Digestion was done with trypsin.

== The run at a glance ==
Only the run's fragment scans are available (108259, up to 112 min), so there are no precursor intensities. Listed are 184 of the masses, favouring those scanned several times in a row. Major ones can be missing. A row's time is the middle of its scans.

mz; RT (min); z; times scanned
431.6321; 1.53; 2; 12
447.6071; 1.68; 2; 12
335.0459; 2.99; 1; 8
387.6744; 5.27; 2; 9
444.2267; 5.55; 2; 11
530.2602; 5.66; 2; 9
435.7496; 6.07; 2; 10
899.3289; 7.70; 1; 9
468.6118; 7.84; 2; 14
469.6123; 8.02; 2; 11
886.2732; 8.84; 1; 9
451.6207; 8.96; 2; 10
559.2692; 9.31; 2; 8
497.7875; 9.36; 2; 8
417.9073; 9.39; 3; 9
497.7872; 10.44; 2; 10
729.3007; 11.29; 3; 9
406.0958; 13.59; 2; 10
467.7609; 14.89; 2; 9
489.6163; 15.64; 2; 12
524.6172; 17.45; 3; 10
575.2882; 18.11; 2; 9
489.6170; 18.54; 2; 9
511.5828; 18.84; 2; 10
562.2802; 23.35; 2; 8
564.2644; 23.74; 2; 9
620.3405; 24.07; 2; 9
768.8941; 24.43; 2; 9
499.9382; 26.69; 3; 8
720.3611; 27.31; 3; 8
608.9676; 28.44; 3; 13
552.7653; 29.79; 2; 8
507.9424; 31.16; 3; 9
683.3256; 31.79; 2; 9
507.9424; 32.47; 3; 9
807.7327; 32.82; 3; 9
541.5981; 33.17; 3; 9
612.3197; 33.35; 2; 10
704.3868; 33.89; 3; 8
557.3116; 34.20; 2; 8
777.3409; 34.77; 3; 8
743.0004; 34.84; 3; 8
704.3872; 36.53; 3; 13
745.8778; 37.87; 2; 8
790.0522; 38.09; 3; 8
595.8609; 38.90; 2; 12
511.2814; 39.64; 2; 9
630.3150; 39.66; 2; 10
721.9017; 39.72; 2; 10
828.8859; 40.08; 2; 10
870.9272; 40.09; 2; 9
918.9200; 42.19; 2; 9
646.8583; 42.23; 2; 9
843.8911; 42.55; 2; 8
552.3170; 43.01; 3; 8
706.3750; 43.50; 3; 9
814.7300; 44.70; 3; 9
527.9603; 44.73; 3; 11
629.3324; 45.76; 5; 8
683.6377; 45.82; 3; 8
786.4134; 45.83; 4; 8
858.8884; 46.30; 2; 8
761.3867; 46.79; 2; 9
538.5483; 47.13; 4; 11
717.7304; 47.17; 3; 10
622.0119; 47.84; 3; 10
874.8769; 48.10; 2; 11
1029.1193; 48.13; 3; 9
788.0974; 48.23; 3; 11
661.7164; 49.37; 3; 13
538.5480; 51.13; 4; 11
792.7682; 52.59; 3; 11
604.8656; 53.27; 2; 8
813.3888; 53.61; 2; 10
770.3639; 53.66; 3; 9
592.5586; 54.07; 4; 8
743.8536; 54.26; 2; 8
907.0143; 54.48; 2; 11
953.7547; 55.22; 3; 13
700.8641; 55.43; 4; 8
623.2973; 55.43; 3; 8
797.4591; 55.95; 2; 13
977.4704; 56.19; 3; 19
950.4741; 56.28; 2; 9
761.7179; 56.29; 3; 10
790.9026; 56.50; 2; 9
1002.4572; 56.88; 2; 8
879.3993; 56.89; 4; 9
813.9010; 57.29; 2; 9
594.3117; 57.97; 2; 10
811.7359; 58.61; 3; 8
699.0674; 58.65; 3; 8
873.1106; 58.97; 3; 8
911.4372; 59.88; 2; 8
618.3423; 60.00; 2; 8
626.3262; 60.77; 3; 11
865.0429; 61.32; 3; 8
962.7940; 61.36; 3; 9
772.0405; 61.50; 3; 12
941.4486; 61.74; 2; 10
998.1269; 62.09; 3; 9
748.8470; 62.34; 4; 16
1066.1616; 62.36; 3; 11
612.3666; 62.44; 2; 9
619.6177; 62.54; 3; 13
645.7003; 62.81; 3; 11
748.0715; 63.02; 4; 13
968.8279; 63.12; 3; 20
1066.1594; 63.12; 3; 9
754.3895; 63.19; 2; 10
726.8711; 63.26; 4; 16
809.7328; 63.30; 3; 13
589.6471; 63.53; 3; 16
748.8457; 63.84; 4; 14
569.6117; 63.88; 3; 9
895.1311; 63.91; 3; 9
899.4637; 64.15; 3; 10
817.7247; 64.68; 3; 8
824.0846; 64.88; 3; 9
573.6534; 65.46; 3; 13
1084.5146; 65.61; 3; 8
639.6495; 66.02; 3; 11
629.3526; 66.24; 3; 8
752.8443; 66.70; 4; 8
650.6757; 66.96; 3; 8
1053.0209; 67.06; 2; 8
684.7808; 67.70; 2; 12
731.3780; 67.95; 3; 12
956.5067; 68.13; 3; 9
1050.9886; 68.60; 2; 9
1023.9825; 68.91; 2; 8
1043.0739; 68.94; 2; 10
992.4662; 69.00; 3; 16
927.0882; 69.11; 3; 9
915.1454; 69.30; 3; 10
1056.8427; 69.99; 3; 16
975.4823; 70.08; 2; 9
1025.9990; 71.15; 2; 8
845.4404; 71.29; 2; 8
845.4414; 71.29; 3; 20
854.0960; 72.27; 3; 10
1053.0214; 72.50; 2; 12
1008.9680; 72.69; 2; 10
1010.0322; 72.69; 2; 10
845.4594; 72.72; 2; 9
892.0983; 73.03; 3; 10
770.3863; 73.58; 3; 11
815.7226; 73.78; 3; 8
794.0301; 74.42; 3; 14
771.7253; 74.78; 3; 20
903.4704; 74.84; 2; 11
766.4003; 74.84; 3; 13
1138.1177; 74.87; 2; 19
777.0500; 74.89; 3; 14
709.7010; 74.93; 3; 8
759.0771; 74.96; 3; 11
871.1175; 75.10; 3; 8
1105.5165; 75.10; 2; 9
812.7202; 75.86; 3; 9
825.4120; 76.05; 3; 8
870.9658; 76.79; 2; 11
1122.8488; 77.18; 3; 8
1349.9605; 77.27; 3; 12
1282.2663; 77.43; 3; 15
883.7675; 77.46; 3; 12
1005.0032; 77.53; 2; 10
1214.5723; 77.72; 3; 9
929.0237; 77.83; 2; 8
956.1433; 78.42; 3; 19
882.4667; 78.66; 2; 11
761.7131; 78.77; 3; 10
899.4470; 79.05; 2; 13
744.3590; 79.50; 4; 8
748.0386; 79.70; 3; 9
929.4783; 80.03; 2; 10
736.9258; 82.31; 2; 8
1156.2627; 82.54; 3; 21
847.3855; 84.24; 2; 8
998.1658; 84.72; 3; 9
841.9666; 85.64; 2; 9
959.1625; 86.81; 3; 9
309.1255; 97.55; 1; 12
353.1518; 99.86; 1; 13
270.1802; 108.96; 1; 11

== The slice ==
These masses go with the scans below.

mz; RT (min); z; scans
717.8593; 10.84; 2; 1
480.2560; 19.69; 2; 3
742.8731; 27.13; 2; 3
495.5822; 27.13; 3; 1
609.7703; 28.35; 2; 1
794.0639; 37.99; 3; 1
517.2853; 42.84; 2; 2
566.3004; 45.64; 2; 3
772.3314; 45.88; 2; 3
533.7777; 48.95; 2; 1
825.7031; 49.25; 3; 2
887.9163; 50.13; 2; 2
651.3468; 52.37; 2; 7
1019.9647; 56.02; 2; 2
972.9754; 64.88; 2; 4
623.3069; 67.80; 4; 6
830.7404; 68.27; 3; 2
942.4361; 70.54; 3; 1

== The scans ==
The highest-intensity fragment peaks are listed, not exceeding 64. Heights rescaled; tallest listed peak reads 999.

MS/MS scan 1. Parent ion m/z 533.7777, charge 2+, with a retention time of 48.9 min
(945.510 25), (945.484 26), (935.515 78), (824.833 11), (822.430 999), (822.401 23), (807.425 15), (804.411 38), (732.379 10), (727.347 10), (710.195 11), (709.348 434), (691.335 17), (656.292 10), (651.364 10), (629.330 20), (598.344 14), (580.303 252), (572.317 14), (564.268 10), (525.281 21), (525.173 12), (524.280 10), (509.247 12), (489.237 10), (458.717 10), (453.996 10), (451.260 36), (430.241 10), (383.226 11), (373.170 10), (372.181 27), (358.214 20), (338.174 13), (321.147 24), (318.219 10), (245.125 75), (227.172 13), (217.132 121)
Matched peaks: {"227.17": "int. IL", "358.21": "b3", "451.26": "y3", "580.30": "y4", "691.34": "y5-H2O", "709.35": "y5", "822.43": "y6", "935.52": "y7"}
Peptide: MILEEIYR (0.99)

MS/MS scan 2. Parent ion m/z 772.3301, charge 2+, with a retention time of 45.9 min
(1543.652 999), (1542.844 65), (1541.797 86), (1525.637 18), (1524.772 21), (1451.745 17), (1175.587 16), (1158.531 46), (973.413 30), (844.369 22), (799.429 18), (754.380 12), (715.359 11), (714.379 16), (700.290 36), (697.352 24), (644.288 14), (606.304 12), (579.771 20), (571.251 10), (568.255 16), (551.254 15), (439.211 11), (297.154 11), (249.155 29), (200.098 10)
Matched peaks: {"439.21": "y3", "551.25": "y8++", "568.26": "y4", "571.25": "b5", "579.77": "y9++", "644.29": "y10++", "700.29": "b6", "844.37": "y6", "973.41": "y7", "1158.53": "y9", "1543.65": "parent"}
Peptide: C[Pyro-carbamidomethyl]LEGKEFEEYEK (0.40)

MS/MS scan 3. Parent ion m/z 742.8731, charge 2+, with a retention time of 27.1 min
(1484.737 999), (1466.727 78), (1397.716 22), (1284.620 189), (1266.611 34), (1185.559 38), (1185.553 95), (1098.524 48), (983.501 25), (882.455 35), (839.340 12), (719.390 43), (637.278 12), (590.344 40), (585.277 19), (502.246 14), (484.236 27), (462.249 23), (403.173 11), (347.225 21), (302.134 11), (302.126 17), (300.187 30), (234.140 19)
Matched peaks: {"234.14": "y2", "300.19": "b3", "302.13": "int. VSD", "347.23": "y3", "462.25": "y4", "484.24": "b5-H2O", "502.25": "b5", "585.28": "b6-H2O", "590.34": "y5", "719.39": "y6", "882.46": "y7", "983.50": "y8", "1098.52": "y9", "1185.56": "y10", "1266.61": "y11-H2O", "1284.62": "y11", "1397.72": "y12", "1484.74": "parent"}
Peptide: SLVSDTYEKDLSK (0.99)

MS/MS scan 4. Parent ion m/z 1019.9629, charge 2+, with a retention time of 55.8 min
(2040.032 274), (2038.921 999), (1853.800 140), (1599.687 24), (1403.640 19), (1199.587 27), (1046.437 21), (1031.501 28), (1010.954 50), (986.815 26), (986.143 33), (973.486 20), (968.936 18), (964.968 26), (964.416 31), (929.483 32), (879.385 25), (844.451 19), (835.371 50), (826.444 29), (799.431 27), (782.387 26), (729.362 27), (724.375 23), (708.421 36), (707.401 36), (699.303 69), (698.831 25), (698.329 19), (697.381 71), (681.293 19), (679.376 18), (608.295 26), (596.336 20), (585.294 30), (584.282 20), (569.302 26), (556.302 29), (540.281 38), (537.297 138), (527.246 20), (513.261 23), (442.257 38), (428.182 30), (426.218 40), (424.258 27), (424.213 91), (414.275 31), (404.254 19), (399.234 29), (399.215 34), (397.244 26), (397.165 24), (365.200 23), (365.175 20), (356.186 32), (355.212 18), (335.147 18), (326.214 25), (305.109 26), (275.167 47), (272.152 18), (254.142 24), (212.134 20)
Matched peaks: none made
Peptide: none found

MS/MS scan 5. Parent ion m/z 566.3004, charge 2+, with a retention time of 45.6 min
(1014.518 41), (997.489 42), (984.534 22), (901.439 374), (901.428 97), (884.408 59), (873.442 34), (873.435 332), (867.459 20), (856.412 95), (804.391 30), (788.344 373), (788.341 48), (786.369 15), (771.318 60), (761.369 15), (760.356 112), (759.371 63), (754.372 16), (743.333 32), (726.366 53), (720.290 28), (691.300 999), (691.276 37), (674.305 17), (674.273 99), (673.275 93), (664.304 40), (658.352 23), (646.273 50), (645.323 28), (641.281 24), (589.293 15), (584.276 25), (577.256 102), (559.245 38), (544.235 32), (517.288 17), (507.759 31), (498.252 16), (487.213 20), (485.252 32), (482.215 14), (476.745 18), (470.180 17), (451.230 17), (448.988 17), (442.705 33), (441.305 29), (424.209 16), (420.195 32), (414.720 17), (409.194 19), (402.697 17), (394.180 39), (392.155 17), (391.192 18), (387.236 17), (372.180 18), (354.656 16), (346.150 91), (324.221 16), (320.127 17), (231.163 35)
Matched peaks: {"320.13": "b3", "346.15": "b6++", "441.31": "y4", "442.71": "b8-NH3++", "451.23": "b8++", "487.21": "int. DKEN", "507.76": "b9++", "559.25": "b5-H2O", "577.26": "b5", "674.27": "b6-NH3", "691.30": "b6", "760.36": "a7", "771.32": "b7-NH3", "788.34": "b7", "873.44": "a8", "884.41": "b8-NH3", "901.44": "b8", "984.53": "y9", "997.49": "b9-NH3", "1014.52": "b9"}
Peptide: FGDKENPLLV (0.99)

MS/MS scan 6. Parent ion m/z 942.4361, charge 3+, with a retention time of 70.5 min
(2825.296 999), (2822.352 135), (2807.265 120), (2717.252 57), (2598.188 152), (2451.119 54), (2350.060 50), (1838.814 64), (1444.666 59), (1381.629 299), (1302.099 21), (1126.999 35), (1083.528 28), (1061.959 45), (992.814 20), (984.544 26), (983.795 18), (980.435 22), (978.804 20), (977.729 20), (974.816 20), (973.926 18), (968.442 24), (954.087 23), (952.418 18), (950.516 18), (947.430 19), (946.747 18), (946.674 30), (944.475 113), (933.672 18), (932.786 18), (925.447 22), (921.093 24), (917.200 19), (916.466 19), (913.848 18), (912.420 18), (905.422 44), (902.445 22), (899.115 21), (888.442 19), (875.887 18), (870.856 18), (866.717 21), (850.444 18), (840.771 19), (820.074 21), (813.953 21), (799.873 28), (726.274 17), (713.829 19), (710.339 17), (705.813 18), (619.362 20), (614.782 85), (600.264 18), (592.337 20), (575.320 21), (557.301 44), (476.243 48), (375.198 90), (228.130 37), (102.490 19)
Matched peaks: {"375.20": "b3", "476.24": "b4", "557.30": "b5-H2O", "575.32": "b5", "713.83": "b12-H2O++", "799.87": "b14++", "850.44": "b7", "912.42": "b16++", "1061.96": "y18++", "1381.63": "y12", "1444.67": "b12", "1838.81": "y16", "2350.06": "y20", "2451.12": "y21", "2598.19": "y22", "2825.30": "parent"}
Peptide: NIFTVQFHPEAC[Carbamidomethyl]PGPQDSSYLFDR (0.90)

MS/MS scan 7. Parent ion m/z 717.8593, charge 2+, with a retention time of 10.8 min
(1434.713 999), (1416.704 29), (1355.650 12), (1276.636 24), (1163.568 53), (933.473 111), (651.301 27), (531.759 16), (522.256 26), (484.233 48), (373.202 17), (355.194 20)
Matched peaks: {"355.19": "b4-H2O", "373.20": "b4", "484.23": "b5-H2O", "522.26": "y4", "531.76": "y9++", "651.30": "y5", "933.47": "y8", "1163.57": "y10", "1276.64": "y11", "1434.71": "parent"}
Peptide: GTLTEPGKESPYR (0.90)

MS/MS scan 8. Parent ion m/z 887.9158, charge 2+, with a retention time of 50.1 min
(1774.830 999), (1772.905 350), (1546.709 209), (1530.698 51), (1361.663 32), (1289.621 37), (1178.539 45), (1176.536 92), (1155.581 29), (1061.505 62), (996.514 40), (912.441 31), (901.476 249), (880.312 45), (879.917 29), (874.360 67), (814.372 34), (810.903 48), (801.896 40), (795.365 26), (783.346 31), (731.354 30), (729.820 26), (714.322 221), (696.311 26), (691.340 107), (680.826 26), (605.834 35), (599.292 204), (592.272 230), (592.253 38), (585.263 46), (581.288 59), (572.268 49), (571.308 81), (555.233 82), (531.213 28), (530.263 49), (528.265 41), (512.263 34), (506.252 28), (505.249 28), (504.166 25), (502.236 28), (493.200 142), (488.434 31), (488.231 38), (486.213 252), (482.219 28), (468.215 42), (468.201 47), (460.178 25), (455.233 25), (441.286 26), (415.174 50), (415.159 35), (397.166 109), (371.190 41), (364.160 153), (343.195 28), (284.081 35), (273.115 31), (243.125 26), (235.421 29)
Matched peaks: {"364.16": "y3", "371.19": "int. ADAI", "397.17": "b4-H2O", "415.17": "b4", "468.22": "b5-H2O", "486.21": "b5", "493.20": "y4", "581.29": "b6-H2O", "592.27": "y5", "599.29": "b6", "680.83": "y12++", "691.34": "y6", "696.31": "b7-H2O", "714.32": "b7", "729.82": "y13-NH3++", "814.37": "y15-H2O++", "874.36": "b8", "901.48": "y8", "1061.51": "y9", "1176.54": "y10", "1289.62": "y11", "1546.71": "y14"}
Peptide: EVADAIDC[Carbamidomethyl]PLVVEGC[Carbamidomethyl]K (0.99)

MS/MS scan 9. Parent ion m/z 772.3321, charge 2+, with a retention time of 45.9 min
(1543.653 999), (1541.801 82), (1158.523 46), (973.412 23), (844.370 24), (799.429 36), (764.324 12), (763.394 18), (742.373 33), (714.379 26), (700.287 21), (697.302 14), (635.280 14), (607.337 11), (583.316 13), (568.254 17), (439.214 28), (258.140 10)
Matched peaks: {"258.14": "y2-H2O", "439.21": "y3", "568.25": "y4", "635.28": "y10-H2O++", "697.30": "y5", "700.29": "b6", "844.37": "y6", "973.41": "y7", "1158.52": "y9", "1543.65": "parent"}
Peptide: C[Pyro-carbamidomethyl]LEGKEFEEYEK (0.40)

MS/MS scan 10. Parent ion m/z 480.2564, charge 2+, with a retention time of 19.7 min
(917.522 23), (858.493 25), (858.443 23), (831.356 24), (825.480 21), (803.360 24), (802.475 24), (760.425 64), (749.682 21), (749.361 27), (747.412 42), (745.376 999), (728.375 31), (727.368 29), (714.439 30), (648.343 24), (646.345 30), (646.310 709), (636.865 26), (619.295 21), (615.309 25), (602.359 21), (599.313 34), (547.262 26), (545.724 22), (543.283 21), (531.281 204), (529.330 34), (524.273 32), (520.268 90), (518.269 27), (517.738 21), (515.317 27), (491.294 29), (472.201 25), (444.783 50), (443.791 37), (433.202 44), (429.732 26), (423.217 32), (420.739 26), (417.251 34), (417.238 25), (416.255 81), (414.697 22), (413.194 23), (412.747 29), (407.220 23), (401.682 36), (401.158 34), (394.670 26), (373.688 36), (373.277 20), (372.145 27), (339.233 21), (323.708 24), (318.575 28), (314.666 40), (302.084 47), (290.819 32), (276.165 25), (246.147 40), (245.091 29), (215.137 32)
Matched peaks: {"215.14": "b2", "417.24": "y4", "531.28": "y5", "646.31": "y6", "727.37": "y7-H2O", "745.38": "y7"}
Peptide: LTVDNGVNK (0.70)

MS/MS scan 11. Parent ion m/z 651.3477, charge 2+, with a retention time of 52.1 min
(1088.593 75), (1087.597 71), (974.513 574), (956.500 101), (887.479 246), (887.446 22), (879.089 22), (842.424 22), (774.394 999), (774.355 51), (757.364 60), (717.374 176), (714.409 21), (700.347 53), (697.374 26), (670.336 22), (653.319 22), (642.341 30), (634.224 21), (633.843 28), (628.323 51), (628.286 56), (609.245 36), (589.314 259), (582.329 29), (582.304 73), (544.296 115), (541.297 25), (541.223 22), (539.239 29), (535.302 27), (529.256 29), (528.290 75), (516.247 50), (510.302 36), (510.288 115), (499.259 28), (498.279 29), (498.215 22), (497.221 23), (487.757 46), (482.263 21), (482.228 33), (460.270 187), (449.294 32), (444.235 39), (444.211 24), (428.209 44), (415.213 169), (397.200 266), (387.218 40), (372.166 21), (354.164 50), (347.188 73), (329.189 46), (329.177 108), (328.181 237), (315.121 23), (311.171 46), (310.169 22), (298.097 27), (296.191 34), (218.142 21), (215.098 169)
Matched peaks: {"215.10": "b2", "310.17": "b3-H2O", "328.18": "b3", "329.18": "y3-H2O", "347.19": "y3", "387.22": "a4", "397.20": "b4-H2O", "415.21": "b4", "428.21": "int. IGQE", "444.24": "y8++", "460.27": "y4", "487.76": "y9++", "510.29": "b5-H2O", "528.29": "b5", "535.30": "y10-H2O++", "544.30": "y10++", "589.31": "y5", "642.34": "parent-H2O++", "700.35": "y6-NH3", "717.37": "y6", "757.36": "y7-NH3", "774.39": "y7", "842.42": "b8", "887.48": "y8", "956.50": "y9-H2O", "974.51": "y9", "1087.60": "y10", "1088.59": "y10 M+1"}
Peptide: DVLSIGQEIEAK (0.99)

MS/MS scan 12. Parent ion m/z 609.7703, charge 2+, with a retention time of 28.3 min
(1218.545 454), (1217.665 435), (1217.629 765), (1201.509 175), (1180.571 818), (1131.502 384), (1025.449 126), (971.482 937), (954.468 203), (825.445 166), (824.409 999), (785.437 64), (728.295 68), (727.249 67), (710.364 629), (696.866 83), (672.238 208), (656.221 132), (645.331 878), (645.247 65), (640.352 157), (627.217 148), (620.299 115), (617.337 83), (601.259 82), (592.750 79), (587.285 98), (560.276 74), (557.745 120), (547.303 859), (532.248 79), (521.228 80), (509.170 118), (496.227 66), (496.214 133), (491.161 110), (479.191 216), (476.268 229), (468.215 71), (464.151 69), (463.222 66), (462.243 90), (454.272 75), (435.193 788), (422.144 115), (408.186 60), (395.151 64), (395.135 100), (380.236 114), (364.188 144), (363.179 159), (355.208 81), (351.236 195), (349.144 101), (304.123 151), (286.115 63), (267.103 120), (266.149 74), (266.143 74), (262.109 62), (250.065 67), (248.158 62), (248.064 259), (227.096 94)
Matched peaks: {"248.06": "b2", "248.16": "y2", "395.14": "b3", "422.14": "int. C[Carbamidomethyl]FN", "476.27": "y4", "491.16": "b4-H2O", "496.21": "int. FNYA", "547.30": "y5", "557.75": "y9-NH3++", "601.26": "parent-NH3++", "672.24": "b5", "710.36": "y6", "824.41": "y7", "971.48": "y8", "1131.50": "y9"}
Peptide: SC[Carbamidomethyl]FNYALDTK (0.99)

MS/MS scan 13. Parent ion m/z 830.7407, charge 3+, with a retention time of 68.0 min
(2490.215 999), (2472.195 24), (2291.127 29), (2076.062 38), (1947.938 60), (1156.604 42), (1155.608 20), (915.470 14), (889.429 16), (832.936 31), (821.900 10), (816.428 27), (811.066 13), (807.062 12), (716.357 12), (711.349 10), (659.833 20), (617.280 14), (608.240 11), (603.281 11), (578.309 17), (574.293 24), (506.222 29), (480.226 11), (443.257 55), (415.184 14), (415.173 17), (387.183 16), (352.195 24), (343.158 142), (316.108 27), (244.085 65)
Matched peaks: {"316.11": "b3", "387.18": "a4", "415.18": "b4", "807.06": "y21+++", "889.43": "y15++", "915.47": "y7", "1947.94": "y17", "2076.06": "y18", "2490.22": "parent"}
Peptide: AEDVKGIEDALAEAYPDWSVRR (0.60)

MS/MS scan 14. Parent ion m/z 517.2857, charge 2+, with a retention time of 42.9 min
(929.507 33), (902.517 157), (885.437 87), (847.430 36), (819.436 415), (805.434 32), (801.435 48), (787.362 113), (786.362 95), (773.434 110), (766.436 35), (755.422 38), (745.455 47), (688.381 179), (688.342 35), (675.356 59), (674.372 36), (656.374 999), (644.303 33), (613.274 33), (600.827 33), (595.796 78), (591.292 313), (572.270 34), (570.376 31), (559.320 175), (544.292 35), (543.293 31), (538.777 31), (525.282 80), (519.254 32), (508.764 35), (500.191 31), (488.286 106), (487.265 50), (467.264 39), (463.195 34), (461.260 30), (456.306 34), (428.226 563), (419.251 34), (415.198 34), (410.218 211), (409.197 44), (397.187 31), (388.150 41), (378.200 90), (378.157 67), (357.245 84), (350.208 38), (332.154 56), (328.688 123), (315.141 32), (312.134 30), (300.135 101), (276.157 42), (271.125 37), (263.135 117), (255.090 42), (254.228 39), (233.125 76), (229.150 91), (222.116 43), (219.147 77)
Matched peaks: {"229.15": "y2", "300.14": "int. PAM", "328.69": "y6++", "350.21": "a3", "357.25": "y3", "378.20": "b3", "410.22": "y7++", "428.23": "int. PAMK", "463.20": "int. YPAM", "488.29": "y4", "508.76": "parent-NH3++", "525.28": "int. PAMKP", "559.32": "y5", "656.37": "y6", "805.43": "b7", "819.44": "y7", "885.44": "b8-NH3"}
Peptide: TLYPAMKPL (0.99)

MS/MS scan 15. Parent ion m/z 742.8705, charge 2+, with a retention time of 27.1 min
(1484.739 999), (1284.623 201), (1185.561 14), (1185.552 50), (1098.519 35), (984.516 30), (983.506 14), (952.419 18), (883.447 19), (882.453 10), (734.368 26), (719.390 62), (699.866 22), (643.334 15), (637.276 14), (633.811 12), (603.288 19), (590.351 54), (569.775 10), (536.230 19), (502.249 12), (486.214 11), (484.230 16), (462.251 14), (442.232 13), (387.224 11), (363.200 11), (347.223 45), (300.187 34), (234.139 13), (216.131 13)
Same precursor as scan 3 and at about the same time. The peaks in common include scan 3's y4, y5, y6, y7, y8, y9, y10 and y11.
Matched peaks: {"216.13": "y2-H2O", "300.19": "b3", "347.22": "y3", "387.22": "b4", "462.25": "y4", "502.25": "b5", "536.23": "int. YEKD", "569.78": "b10++", "590.35": "y5", "603.29": "b6", "633.81": "y11-H2O++", "719.39": "y6", "734.37": "parent-NH3++", "882.45": "y7", "983.51": "y8", "1098.52": "y9", "1185.56": "y10", "1284.62": "y11", "1484.74": "parent"}
Peptide: SLVSDTYEKDLSK (0.99)

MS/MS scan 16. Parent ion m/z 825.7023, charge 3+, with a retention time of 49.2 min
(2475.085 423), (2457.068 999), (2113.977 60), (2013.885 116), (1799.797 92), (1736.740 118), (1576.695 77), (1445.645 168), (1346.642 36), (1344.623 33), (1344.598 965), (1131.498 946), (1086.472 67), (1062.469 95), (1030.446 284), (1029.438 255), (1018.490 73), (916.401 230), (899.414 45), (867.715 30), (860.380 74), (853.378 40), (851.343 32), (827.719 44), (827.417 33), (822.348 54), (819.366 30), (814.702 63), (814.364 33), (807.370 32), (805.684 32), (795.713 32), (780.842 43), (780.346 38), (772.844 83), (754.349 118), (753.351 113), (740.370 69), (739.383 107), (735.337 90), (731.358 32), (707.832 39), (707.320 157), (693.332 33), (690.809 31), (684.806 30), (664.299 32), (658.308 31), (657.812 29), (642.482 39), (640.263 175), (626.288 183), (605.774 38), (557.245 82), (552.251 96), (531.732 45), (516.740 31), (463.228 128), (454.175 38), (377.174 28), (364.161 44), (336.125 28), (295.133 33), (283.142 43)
Matched peaks: {"364.16": "y3", "377.17": "b8++", "463.23": "y4", "531.73": "y8++", "557.25": "b11-H2O++", "605.77": "b12-H2O++", "626.29": "y5", "640.26": "b7", "664.30": "y11-NH3++", "707.32": "b14++", "735.34": "b8-H2O", "739.38": "y6", "753.35": "b8", "780.35": "y13++", "780.84": "y13++ M+1", "853.38": "y14-NH3++", "899.41": "y7", "916.40": "b9", "1030.45": "b10", "1062.47": "y8", "1131.50": "b11", "1344.60": "y11", "1445.65": "y12", "1576.70": "b15", "1736.74": "b16", "2475.09": "parent"}
Peptide: THADAGSLYNTPNAYC[Carbamidomethyl]IYVC[Carbamidomethyl]GK (0.99)

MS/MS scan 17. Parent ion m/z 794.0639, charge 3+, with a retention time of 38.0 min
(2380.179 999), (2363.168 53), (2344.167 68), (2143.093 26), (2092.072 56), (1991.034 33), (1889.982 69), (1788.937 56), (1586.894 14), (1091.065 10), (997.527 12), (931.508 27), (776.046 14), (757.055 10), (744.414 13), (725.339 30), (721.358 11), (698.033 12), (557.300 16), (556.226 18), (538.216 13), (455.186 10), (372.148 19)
Matched peaks: none made
Peptide: no peptide assigned

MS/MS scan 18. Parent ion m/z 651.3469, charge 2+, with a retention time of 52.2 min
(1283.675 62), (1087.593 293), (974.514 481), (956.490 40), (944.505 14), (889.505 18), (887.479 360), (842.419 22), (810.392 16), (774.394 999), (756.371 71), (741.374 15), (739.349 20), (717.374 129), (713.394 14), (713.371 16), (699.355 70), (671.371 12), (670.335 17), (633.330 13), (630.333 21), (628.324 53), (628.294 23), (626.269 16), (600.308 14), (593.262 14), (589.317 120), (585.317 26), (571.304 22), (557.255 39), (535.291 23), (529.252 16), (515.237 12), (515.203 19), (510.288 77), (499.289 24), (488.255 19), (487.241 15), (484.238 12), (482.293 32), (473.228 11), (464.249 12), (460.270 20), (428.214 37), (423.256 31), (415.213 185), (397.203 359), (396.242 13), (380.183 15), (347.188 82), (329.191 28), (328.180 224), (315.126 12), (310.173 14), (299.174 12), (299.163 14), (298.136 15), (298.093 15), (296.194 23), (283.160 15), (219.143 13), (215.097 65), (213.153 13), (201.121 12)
The same precursor as scan 11 and at about the same time. The peaks in common include scan 11's y3, y4, y5, y6, y7, y8, y9 and y10.
Matched peaks: {"201.12": "y2-NH3", "215.10": "b2", "310.17": "b3-H2O", "315.13": "int. GQE", "328.18": "b3", "347.19": "y3", "397.20": "b4-H2O", "415.21": "b4", "428.21": "int. IGQE", "460.27": "y4", "510.29": "b5-H2O", "535.29": "y10-H2O++", "571.30": "y5-H2O", "585.32": "b6", "589.32": "y5", "699.36": "y6-H2O", "713.39": "b7", "717.37": "y6", "756.37": "y7-H2O", "774.39": "y7", "842.42": "b8", "887.48": "y8", "956.49": "y9-H2O", "974.51": "y9", "1087.59": "y10"}
Peptide: DVLSIGQEIEAK (0.99)

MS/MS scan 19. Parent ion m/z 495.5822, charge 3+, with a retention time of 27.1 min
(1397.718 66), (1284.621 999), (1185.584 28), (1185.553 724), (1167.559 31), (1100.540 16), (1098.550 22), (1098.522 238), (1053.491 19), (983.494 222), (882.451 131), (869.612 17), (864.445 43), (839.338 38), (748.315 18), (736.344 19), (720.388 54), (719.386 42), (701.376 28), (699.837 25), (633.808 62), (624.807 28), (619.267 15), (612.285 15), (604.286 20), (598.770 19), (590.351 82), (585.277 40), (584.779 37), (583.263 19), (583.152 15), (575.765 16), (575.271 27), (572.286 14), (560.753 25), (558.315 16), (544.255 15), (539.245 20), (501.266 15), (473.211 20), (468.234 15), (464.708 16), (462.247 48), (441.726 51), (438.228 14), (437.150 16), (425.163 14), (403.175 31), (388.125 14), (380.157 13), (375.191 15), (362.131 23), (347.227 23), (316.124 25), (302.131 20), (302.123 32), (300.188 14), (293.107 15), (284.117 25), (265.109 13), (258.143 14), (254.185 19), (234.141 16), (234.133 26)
The same neutral mass as scan 15, at another charge and at about the same time. Shared peaks include scan 15's y4, y5, y6, y7, y8, y9, y10 and y11.
Matched peaks: {"234.14": "y2", "258.14": "int. EK", "300.19": "b3", "302.13": "int. VSD", "347.23": "y3", "441.73": "y7++", "462.25": "y4", "560.75": "b10-H2O++", "585.28": "b6-H2O", "590.35": "y5", "633.81": "y11-H2O++", "701.38": "y6-H2O", "719.39": "y6", "864.45": "y7-H2O", "882.45": "y7", "983.49": "y8", "1098.52": "y9", "1167.56": "y10-H2O", "1185.55": "y10", "1284.62": "y11", "1397.72": "y12"}
Peptide: SLVSDTYEKDLSK (0.99)

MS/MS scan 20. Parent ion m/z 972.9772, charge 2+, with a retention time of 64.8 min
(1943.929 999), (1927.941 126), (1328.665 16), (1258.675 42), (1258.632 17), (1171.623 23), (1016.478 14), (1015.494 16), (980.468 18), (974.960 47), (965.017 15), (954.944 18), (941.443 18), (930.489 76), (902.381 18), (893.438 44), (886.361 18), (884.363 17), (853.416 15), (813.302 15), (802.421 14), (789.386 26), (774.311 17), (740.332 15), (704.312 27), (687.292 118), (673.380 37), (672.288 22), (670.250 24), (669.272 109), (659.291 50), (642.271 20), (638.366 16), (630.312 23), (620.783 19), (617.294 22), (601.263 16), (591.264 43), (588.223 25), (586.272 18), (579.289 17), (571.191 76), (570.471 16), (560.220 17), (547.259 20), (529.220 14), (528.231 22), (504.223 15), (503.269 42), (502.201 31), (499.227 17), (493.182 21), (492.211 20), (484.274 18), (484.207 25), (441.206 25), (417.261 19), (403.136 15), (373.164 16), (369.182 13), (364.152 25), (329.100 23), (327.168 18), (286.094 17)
Matched peaks: {"571.19": "b6-NH3", "588.22": "b6", "669.27": "b7-H2O", "673.38": "y7", "687.29": "b7", "774.31": "b8", "802.42": "y8", "884.36": "b10-H2O", "902.38": "b10", "930.49": "y9", "1171.62": "y12", "1258.68": "y13"}
Peptide: ANSEDAVSGALQEAVDAGIK (0.90)

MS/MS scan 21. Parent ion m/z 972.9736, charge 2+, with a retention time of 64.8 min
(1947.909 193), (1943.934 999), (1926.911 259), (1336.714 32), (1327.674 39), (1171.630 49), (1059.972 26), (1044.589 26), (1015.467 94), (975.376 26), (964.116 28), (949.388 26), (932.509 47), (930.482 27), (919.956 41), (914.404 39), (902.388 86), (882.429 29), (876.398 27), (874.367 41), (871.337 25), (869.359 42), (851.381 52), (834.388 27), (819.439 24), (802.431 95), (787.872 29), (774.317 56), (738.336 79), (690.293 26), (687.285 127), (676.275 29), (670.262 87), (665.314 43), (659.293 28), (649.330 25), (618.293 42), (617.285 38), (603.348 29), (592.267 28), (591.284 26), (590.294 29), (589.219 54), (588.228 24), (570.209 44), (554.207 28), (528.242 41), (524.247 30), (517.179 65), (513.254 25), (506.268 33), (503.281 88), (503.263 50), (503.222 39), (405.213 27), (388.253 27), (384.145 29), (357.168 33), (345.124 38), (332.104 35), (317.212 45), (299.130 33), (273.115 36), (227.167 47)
Same precursor as scan 20 and at about the same time. Recurring here: scan 20's b6, b7, b8, b10, y8, y9 and y12.
Matched peaks: {"273.12": "b3", "317.21": "y3", "384.15": "b4-H2O", "388.25": "y4", "503.28": "y5", "517.18": "b5", "570.21": "b6-H2O", "588.23": "b6", "659.29": "a7", "670.26": "b7-NH3", "687.29": "b7", "774.32": "b8", "802.43": "y8", "902.39": "b10", "930.48": "y9", "1015.47": "b11", "1171.63": "y12"}
Peptide: ANSEDAVSGALQEAVDAGIK (0.99)

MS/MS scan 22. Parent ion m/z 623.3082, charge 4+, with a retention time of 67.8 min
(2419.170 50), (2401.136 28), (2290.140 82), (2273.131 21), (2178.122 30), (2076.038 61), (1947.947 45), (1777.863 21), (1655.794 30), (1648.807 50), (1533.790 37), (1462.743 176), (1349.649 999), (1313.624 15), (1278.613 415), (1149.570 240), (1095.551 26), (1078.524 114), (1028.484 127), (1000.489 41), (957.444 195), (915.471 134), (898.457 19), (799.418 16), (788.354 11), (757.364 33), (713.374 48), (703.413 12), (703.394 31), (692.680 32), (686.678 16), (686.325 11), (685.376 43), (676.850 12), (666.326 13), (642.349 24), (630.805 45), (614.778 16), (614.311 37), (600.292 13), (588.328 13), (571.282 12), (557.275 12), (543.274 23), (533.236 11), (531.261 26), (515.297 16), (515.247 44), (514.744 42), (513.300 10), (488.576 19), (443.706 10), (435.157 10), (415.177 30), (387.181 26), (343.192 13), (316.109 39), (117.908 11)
Matched peaks: {"316.11": "b3", "343.19": "y5-H2O++", "415.18": "b4", "514.74": "b10++", "515.25": "b10++ M+1", "531.26": "y8-NH3++", "543.27": "b5", "571.28": "b11++", "600.29": "b6", "630.81": "y10-H2O++", "666.33": "y11-H2O++", "685.38": "y5-H2O", "692.68": "y18+++", "703.39": "y5", "713.37": "b7", "898.46": "y7-NH3", "915.47": "y7", "957.44": "b9", "1000.49": "a10", "1028.48": "b10", "1078.52": "y8", "1149.57": "y9", "1278.61": "y10", "1349.65": "y11", "1462.74": "y12", "1533.79": "y13", "1648.81": "y14", "1655.79": "b16-NH3", "1777.86": "y15", "1947.95": "y17", "2076.04": "y18", "2273.13": "y20-NH3", "2290.14": "y20", "2401.14": "y21-H2O", "2419.17": "y21"}
Peptide: AEDVKGIEDALAEAYPDWSVRR (0.99)

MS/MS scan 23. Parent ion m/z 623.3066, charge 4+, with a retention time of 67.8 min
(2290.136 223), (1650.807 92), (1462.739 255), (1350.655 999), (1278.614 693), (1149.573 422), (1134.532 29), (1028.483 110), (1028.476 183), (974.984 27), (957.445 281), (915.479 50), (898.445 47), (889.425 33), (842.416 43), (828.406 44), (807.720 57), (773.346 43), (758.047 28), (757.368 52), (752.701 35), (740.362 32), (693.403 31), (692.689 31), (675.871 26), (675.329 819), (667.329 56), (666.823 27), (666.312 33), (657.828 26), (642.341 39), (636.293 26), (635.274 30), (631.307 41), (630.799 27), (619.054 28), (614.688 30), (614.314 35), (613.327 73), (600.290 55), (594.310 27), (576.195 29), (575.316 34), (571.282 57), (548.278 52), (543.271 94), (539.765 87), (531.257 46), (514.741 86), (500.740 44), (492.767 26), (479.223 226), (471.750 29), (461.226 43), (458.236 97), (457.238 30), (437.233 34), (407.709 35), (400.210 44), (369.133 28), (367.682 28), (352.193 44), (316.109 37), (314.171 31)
Same precursor as scan 22 and at about the same time. The peaks in common include scan 22's b10++, b11++, y7, y9, y10, y12, y18+++ and y20.
Matched peaks: {"314.17": "int. LAE", "316.11": "b3", "458.24": "y7++", "479.22": "b9++", "514.74": "b10++", "531.26": "y8-NH3++", "539.77": "y8++", "543.27": "b5", "571.28": "b11++", "600.29": "b6", "619.05": "parent-NH3++++", "630.80": "y10-H2O++", "631.31": "y10-NH3++", "666.31": "y11-H2O++", "666.82": "y11-NH3++", "675.33": "y11++", "692.69": "y18+++", "828.41": "b16-NH3++", "842.42": "b8", "889.43": "y15++", "898.45": "y7-NH3", "915.48": "y7", "957.45": "b9", "1028.48": "b10", "1149.57": "y9", "1278.61": "y10", "1462.74": "y12", "2290.14": "y20"}
Peptide: AEDVKGIEDALAEAYPDWSVRR (0.99)

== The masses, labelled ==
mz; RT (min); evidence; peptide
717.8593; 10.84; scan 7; GTLTEPGKESPYR
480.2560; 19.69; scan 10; LTVDNGVNK (uncertain)
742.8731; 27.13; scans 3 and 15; SLVSDTYEKDLSK
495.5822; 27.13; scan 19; SLVSDTYEKDLSK
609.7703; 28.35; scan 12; SC[Carbamidomethyl]FNYALDTK
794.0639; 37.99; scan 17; unknown
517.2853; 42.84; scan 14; TLYPAMKPL
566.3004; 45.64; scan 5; FGDKENPLLV
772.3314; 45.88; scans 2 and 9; C[Pyro-carbamidomethyl]LEGKEFEEYEK (only a guess)
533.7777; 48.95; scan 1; MILEEIYR
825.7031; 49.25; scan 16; THADAGSLYNTPNAYC[Carbamidomethyl]IYVC[Carbamidomethyl]GK
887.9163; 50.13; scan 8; EVADAIDC[Carbamidomethyl]PLVVEGC[Carbamidomethyl]K
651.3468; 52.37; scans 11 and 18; DVLSIGQEIEAK
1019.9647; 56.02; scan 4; unknown
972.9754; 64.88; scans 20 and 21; ANSEDAVSGALQEAVDAGIK
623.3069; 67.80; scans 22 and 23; AEDVKGIEDALAEAYPDWSVRR
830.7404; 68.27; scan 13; AEDVKGIEDALAEAYPDWSVRR (uncertain)
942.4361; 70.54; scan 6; NIFTVQFHPEAC[Carbamidomethyl]PGPQDSSYLFDR